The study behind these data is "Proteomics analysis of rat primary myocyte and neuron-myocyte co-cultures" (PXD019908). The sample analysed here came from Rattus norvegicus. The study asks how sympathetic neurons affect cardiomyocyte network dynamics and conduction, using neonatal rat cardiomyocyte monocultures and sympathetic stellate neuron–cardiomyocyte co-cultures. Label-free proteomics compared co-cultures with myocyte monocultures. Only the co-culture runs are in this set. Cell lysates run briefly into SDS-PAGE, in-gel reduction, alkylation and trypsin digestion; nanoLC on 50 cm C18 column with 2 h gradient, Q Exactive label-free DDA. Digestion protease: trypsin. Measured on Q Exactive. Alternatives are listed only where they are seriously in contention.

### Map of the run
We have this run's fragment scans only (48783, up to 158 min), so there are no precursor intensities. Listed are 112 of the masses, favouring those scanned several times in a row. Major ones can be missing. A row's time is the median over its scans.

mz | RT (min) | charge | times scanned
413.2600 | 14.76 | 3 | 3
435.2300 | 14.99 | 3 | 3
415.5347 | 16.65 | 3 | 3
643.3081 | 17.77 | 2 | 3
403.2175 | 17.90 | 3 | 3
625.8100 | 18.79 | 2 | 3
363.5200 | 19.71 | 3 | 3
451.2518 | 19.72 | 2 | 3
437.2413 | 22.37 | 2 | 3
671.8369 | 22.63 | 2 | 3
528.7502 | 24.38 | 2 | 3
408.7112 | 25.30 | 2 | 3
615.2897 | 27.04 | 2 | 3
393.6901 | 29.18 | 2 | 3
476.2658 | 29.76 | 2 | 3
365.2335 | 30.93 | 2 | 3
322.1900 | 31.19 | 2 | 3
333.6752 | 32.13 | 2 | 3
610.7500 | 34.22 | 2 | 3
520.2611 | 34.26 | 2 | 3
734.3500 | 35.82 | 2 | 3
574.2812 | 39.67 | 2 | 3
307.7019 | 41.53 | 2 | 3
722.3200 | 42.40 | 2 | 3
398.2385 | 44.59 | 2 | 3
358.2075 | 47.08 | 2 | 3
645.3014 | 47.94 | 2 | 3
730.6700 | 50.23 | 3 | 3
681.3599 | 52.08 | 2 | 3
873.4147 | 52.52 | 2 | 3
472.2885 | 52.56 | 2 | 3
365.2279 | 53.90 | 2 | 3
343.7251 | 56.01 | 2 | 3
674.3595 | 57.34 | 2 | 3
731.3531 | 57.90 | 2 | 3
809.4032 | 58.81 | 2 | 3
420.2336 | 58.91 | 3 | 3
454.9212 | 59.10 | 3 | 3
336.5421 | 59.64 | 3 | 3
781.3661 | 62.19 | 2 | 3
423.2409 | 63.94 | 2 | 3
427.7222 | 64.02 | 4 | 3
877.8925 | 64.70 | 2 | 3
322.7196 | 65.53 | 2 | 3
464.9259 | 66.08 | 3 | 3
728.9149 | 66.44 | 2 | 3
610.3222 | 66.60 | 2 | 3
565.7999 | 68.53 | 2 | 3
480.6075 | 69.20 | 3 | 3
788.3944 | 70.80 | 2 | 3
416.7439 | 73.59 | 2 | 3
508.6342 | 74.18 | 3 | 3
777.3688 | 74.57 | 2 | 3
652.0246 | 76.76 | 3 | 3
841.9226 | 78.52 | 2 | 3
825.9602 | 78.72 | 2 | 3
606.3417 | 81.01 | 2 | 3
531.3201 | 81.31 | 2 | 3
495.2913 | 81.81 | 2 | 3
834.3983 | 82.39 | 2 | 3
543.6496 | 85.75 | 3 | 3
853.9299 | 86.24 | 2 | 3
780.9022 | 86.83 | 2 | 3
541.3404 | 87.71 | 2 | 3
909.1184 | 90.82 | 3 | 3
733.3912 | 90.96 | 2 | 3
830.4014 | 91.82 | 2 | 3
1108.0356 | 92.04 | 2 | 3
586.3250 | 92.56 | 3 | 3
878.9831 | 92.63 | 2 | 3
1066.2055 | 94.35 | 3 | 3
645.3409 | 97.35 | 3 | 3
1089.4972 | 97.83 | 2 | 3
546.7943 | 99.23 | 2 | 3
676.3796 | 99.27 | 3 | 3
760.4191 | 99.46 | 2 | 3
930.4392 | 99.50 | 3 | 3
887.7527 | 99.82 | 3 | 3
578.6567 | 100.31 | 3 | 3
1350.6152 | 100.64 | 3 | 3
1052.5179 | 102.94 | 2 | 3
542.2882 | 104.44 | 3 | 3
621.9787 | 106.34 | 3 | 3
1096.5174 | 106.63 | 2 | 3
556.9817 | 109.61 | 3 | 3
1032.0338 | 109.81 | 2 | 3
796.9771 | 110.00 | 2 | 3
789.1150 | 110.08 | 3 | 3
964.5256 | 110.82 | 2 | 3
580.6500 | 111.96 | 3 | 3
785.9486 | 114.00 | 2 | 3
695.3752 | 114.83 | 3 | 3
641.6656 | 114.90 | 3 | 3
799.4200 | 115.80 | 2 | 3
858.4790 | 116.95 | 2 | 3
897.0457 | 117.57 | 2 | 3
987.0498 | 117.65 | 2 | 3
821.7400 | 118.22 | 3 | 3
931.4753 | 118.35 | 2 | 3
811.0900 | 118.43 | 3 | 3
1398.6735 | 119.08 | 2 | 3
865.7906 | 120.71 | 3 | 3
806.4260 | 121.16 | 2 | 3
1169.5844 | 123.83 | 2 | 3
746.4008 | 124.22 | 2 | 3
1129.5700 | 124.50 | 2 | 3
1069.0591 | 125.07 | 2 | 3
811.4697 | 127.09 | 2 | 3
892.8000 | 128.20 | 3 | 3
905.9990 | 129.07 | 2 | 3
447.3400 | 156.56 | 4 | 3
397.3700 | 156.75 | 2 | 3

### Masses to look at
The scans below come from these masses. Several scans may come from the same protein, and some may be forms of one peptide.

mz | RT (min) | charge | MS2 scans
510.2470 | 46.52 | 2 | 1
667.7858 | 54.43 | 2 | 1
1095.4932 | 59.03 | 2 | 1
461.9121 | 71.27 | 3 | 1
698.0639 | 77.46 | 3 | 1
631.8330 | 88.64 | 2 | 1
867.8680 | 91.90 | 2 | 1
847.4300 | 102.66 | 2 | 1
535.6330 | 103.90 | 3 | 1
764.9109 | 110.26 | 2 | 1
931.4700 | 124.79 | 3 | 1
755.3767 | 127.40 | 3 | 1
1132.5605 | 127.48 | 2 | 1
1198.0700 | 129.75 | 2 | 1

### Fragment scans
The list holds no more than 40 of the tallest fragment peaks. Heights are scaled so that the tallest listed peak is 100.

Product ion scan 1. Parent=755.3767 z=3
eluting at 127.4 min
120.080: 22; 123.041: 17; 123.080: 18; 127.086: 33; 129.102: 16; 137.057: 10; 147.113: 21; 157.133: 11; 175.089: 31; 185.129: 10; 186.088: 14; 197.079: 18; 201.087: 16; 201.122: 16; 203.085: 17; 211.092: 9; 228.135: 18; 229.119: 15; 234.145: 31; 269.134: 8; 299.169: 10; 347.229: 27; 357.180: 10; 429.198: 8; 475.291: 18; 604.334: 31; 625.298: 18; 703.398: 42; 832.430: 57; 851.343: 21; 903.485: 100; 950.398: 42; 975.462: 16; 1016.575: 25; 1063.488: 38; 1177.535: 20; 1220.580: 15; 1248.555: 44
Assignments: y1 = 147.113 | y2 = 234.145 | y3 = 347.229 | y4 = 475.291 | y5 = 604.334 | y6 = 703.398 | y7 = 832.430 | y8 = 903.485 | y9 = 1016.575 | b2 = 203.085 | b7 = 851.343 | b8 = 950.398 | b9 = 1063.488 | b10 = 1177.535 | b11 = 1248.555 | y1-H2O = 129.102 | a2 = 175.089 | a11 = 1220.580 | int(AL-CO) = 157.133 | int(AL) = 185.129 | int(NA) = 186.088 | int(AE) = 201.087 | int(LS) = 201.122 | int(LN) = 228.135 | int(EV) = 229.119 | int(VEQ) = 357.180 | int(AEVE) = 429.198 | immonium F = 120.080
Likeliest peptide: AMDFDRDVLNALAEVEQLSK - almost certain

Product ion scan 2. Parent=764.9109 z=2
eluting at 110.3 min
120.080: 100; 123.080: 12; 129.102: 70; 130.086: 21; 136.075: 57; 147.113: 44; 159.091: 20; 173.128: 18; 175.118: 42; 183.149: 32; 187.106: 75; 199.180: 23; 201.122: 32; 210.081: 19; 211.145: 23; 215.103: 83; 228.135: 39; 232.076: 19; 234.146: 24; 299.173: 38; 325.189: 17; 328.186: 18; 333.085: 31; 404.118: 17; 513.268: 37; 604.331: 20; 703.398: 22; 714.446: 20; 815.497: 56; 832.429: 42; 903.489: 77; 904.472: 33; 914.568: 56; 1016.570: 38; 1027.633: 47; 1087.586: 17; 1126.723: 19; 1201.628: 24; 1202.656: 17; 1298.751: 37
Relative to scan 1, this peptide measures about 735.30 Da lighter. Recurring here: that scan's y1, y2, y5, y6, y7, y8 and y9. Shifted by that mass: that scan's b8 to 215.103 (b2 here), b9 to 328.186 (b3 here).
Assignments: y1 = 147.113 | y2 = 234.146 | y5 = 604.331 | y6 = 703.398 | y7 = 832.429 | y8 = 903.489 | y9 = 1016.570 | y10 = 1087.586 | y11 = 1201.628 | b2 = 215.103 | b3 = 328.186 | b5 = 513.268 | y1-H2O = 129.102 | y1-NH3 = 130.086 | a2 = 187.106 | int(LNA) = 299.173
Likeliest peptide: DVLNALAEVEQLSK - almost certain

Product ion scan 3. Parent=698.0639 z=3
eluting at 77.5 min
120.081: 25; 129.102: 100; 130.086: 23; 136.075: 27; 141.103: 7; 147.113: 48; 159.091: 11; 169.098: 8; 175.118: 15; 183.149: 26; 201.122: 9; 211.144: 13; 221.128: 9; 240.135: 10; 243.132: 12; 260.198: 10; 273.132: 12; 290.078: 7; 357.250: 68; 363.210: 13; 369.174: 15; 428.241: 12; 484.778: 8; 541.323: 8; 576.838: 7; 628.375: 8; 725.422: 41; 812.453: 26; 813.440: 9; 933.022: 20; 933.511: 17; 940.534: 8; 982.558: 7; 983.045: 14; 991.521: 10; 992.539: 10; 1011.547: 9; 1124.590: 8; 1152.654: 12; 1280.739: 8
Assignments: y1 = 147.113 | y2 = 260.198 | y3 = 357.250 | y6 = 628.375 | y7 = 725.422 | y7(2+) = 363.210 | y8 = 812.453 | y10 = 1011.547 | y17(2+) = 933.022 | y18(2+) = 982.558 | b7(2+) = 428.241 | b8(2+) = 484.778 | b9(2+) = 541.323 | b10 = 1152.654 | b10(2+) = 576.838 | b11 = 1280.739 | y1-H2O = 129.102 | y1-NH3 = 130.086 | b2-NH3 = 211.144 | int(PA-CO) = 141.103 | int(PA) = 169.098 | int(PAA) = 240.135
Likeliest peptide: KVNEIRDILAQSPAAEPLK - almost certain

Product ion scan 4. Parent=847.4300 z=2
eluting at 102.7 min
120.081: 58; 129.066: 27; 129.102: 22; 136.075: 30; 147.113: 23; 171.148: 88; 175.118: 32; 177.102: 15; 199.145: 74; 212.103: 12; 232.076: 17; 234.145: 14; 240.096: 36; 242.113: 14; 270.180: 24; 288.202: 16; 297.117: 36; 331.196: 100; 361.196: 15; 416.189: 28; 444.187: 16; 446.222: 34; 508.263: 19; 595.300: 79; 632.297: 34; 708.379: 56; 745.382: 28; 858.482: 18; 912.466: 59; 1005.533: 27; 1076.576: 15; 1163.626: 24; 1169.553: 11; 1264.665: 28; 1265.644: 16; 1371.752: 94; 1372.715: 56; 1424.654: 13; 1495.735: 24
Assignments: y1 = 147.113 | y2 = 234.145 | y3 = 331.196 | y4 = 446.222 | y5 = 632.297 | y6 = 745.382 | y7 = 858.482 | y8 = 1005.533 | y9 = 1076.576 | y10 = 1163.626 | y11 = 1264.665 | y13 = 1495.735 | b2 = 199.145 | b3 = 270.180 | y1-H2O = 129.102 | a2 = 171.148 | int(AC(cam)) = 232.076 | immonium F = 120.081
Likeliest peptide: VVAC(cam)TSAFLLWDPSK - almost certain

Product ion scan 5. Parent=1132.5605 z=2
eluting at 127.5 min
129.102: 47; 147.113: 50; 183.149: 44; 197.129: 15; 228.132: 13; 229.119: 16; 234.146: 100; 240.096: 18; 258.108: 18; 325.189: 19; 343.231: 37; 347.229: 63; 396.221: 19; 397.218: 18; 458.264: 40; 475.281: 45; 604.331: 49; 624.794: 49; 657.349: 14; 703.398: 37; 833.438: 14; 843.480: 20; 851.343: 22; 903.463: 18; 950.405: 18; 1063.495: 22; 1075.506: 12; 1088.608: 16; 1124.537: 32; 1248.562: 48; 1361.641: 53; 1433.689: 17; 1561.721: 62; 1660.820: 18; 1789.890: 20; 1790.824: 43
The same neutral mass as scan 1, at another charge and at about the same time. The peaks in common include that scan's b9, b11, y1, y2, y3, y4, y5 and y6.
Assignments: y1 = 147.113 | y2 = 234.146 | y3 = 347.229 | y4 = 475.281 | y5 = 604.331 | y6 = 703.398 | y8 = 903.463 | b7 = 851.343 | b8 = 950.405 | b9 = 1063.495 | b11 = 1248.562 | b11(2+) = 624.794 | b12 = 1361.641 | b14 = 1561.721 | b15 = 1660.820 | y1-H2O = 129.102 | y4-NH3 = 458.264 | int(EV) = 229.119 | int(EQ-H2O) = 240.096 | int(EQ) = 258.108
Likeliest peptide: AMDFDRDVLNALAEVEQLSK - almost certain

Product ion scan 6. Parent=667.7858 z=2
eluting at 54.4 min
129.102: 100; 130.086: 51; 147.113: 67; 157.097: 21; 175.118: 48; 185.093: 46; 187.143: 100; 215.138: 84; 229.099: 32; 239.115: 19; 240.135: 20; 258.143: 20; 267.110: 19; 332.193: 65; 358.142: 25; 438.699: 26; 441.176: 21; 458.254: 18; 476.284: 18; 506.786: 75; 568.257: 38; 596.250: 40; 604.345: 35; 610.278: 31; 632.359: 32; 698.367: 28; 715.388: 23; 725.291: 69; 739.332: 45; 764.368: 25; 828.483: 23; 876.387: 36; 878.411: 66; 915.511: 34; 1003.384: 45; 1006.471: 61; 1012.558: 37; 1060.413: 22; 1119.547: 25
Assignments: y1 = 147.113 | y3 = 332.193 | y5 = 610.278 | y6 = 739.332 | y7 = 876.387 | y7(2+) = 438.699 | b3 = 358.142 | b5 = 596.250 | b6 = 725.291 | b8 = 1003.384 | b9 = 1060.413 | y1-H2O = 129.102 | y1-NH3 = 130.086 | y2-NH3 = 258.143 | b4-H2O = 441.176 | a2 = 229.099 | a5 = 568.257
Likeliest peptide: C(pyrocam)LTTHEYDGQK - more likely than not

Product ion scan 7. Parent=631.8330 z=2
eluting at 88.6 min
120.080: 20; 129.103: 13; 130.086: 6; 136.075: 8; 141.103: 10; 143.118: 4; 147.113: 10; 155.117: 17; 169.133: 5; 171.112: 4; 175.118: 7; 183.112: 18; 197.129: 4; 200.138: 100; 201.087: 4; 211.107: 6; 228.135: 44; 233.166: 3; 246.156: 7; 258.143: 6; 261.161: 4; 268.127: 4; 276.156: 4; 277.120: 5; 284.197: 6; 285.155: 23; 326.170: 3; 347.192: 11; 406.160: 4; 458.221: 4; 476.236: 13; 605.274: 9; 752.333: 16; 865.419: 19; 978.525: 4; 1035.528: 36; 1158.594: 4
Assignments: y1 = 147.113 | y2 = 276.156 | y3 = 347.192 | y4 = 476.236 | y5 = 605.274 | y6 = 752.333 | y7 = 865.419 | y8 = 978.525 | y9 = 1035.528 | b2 = 228.135 | b3 = 285.155 | y1-H2O = 129.103 | y1-NH3 = 130.086 | y2-H2O = 258.143 | y4-H2O = 458.221 | b2-NH3 = 211.107 | b3-NH3 = 268.127 | a2 = 200.138 | int(IG-CO) = 143.118 | int(IG) = 171.112 | int(EA) = 201.087 | int(LF-CO) = 233.166 | int(LF) = 261.161 | int(FE) = 277.120 | int(IGI) = 284.197 | int(FEE) = 406.160 | immonium F = 120.080
Likeliest peptide: NIGILFEEAEK - almost certain

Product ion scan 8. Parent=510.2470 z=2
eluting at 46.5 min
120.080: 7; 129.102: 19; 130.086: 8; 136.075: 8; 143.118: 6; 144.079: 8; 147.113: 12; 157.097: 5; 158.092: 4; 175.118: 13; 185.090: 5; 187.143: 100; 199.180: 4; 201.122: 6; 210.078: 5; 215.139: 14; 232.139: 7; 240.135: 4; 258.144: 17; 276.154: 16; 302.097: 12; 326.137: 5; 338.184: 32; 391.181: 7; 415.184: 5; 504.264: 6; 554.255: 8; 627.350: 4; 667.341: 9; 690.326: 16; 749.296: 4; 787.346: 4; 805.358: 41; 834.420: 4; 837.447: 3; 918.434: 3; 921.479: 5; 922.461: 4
Assignments: y1 = 147.113 | y2 = 276.154 | y3 = 391.181 | y4 = 504.264 | y6 = 690.326 | y7 = 805.358 | y8 = 918.434 | b2 = 215.139 | y1-H2O = 129.102 | y1-NH3 = 130.086 | y2-H2O = 258.144 | y7-H2O = 787.346 | a2 = 187.143 | int(DGE) = 302.097
Likeliest peptide: TLDGELDEK - almost certain

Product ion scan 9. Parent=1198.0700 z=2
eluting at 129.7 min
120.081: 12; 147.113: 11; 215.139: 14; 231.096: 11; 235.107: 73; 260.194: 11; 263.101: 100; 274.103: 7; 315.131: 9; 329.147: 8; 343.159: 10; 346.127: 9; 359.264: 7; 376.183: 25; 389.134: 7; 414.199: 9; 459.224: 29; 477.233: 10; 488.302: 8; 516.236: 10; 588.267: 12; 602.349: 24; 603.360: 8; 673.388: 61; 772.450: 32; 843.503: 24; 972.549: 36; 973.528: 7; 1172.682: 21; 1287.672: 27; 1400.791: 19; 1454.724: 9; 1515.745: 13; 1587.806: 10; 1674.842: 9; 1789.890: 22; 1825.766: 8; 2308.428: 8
Assignments: no ion series assigned
Likeliest peptide: no peptide assigned

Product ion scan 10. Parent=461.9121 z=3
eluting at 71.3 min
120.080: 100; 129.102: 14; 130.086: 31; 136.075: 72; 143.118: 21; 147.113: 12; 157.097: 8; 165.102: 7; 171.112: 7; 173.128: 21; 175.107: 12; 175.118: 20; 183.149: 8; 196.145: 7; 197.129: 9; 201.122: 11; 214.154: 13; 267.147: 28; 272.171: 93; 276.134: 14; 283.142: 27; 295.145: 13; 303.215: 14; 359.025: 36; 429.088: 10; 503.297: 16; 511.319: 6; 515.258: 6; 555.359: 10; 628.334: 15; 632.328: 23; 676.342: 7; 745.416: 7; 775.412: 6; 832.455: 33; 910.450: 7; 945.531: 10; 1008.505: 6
Assignments: y1 = 175.118 | y2 = 303.215 | y4 = 503.297 | y5 = 632.328 | y6 = 745.416 | y7 = 832.455 | y8 = 945.531 | a2 = 283.142 | int(IS-CO) = 173.128 | int(IS) = 201.122 | int(FQ) = 276.134 | immonium F = 120.080 | immonium Y = 136.075
Likeliest peptide: YFQISLEAEKR - almost certain

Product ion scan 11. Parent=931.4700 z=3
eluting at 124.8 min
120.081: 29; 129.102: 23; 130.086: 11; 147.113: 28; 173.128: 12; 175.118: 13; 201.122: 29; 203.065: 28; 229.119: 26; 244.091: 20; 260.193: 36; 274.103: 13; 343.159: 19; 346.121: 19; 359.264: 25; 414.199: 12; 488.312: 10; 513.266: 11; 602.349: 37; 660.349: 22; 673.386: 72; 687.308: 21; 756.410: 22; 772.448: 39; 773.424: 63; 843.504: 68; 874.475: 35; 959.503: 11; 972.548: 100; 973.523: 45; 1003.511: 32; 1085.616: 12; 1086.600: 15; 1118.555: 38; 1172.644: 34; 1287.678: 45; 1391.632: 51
Assignments: y1 = 147.113 | y2 = 260.193 | y3 = 359.264 | y4 = 488.312 | y5 = 602.349 | y6 = 673.386 | y7 = 772.448 | y8 = 843.504 | y9 = 972.548 | y10 = 1085.616 | y11 = 1172.644 | y12 = 1287.678 | b5 = 660.349 | b6 = 773.424 | b7 = 874.475 | b8 = 1003.511 | b9 = 1118.555 | b12 = 1391.632 | y1-H2O = 129.102 | y1-NH3 = 130.086 | b6-NH3 = 756.410 | b12-H2O(2+) = 687.308 | int(SI-CO) = 173.128 | int(SI) = 201.122 | int(DS) = 203.065 | int(DL) = 229.119 | int(NE) = 244.091 | int(DSA) = 274.103 | int(NEV) = 343.159 | int(TED) = 346.121 | int(VANE) = 414.199 | immonium F = 120.081
Likeliest peptide: QIRDFLTEDSADLDSIEAVANEVLK via the M+1 peak - almost certain

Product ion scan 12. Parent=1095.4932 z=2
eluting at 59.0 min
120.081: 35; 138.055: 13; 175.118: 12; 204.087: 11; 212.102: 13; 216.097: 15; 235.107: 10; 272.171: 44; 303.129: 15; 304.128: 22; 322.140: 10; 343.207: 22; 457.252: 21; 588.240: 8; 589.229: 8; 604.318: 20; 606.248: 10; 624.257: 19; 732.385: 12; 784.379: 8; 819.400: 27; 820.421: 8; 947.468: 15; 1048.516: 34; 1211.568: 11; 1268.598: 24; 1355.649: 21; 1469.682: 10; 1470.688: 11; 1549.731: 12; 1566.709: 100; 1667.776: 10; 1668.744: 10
Assignments: y1 = 175.118 | y2 = 272.171 | y3 = 343.207 | y4 = 457.252 | y5 = 604.318 | y6 = 732.385 | y7 = 819.400 | y8 = 947.468 | y9 = 1048.516 | y10 = 1211.568 | y11 = 1268.598 | y12 = 1355.649 | y13 = 1469.682 | y14 = 1566.709 | y15 = 1667.776 | b3 = 322.140 | b6 = 624.257 | b3-H2O = 304.128 | b6-H2O = 606.248 | int(PN) = 212.102 | int(NT) = 216.097 | int(SF) = 235.107 | int(SNT) = 303.129 | immonium F = 120.081 | y13 iso1 = 1470.688
Likeliest peptide: SSFSNTPNSGYTQSQFNAPR - almost certain

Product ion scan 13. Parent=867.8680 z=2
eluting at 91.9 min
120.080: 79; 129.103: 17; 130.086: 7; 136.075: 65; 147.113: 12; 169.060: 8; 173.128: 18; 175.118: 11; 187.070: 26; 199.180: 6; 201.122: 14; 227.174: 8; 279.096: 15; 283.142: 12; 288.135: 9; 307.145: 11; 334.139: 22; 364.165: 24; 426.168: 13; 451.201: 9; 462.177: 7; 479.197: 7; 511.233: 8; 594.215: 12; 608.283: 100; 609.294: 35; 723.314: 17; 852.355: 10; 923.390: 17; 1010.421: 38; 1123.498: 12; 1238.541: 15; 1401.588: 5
Assignments: y1 = 147.113 | y2 = 307.145 | y3 = 364.165 | y4 = 511.233 | y5 = 608.283 | y6 = 723.314 | y7 = 852.355 | y8 = 923.390 | y9 = 1010.421 | y10 = 1123.498 | y11 = 1238.541 | y12 = 1401.588 | b2 = 187.070 | b3 = 334.139 | y1-H2O = 129.103 | y1-NH3 = 130.086 | b2-H2O = 169.060 | b4-H2O = 479.197 | b5-H2O = 594.215 | int(LS-CO) = 173.128 | int(LS) = 201.122 | int(YD) = 279.096 | int(FYD) = 426.168 | int(PFGC(cam)) = 462.177 | immonium F = 120.080 | immonium Y = 136.075
Likeliest peptide: EGFYDLSAEDPFGC(cam)K - almost certain

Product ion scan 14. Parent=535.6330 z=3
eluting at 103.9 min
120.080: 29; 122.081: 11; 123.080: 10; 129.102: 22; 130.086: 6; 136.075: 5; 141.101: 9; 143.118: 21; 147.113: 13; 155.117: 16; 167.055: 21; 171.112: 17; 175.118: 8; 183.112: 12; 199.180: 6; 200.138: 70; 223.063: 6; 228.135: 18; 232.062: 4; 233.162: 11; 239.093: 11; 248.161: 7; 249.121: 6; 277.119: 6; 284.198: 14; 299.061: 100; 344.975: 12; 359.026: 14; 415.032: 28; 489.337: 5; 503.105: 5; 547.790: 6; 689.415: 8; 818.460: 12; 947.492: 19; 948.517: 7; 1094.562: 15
Relative to scan 7, the neutral mass is about 342.23 Da heavier. Shared peaks include scan 7's b2 and y1. Moved by the same mass: scan 7's y3 to 689.415 (y6 here), y4 to 818.460 (y7 here), y5 to 947.492 (y8 here), y6 to 1094.562 (y9 here).
Assignments: y1 = 147.113 | y2 = 248.161 | y4 = 489.337 | y6 = 689.415 | y7 = 818.460 | y8 = 947.492 | y9 = 1094.562 | y9(2+) = 547.790 | b2 = 228.135 | y1-H2O = 129.102 | y1-NH3 = 130.086 | a2 = 200.138 | int(IGI) = 284.198 | immonium F = 120.080
Likeliest peptide: NIGILFEEAEKLTK - almost certain

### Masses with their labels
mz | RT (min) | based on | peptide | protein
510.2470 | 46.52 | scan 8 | TLDGELDEK | Lamb1
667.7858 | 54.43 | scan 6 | C(pyrocam)LTTHEYDGQK (uncertain) | Blvrb, if the peptide is right
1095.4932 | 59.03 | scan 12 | SSFSNTPNSGYTQSQFNAPR | Caprin1
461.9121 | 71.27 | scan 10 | YFQISLEAEKR | Lamb1
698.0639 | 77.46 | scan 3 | KVNEIRDILAQSPAAEPLK | Lamb1
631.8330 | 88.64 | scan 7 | NIGILFEEAEK | Lamb1
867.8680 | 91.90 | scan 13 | EGFYDLSAEDPFGC(cam)K | Lamb1
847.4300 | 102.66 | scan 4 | VVAC(cam)TSAFLLWDPSK | Blvrb
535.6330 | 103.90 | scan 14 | NIGILFEEAEKLTK | Lamb1
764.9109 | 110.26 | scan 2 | DVLNALAEVEQLSK | Lamb1
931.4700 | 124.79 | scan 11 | QIRDFLTEDSADLDSIEAVANEVLK via the M+1 peak | Lamb1
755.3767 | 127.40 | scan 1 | AMDFDRDVLNALAEVEQLSK | Lamb1
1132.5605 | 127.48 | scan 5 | AMDFDRDVLNALAEVEQLSK | Lamb1
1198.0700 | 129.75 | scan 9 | no label | -

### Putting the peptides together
- Scans 1, 2, 3, 5, 7, 8, 10, 11, 13 and 14: 9 peptides of Laminin subunit beta-1 (Lamb1, A0A8I5ZQ25). These scans cover residues 490-504, 1274-1306, 1372-1382, 1492-1511, 1554-1578 and 1737-1745 of its 1834 residues.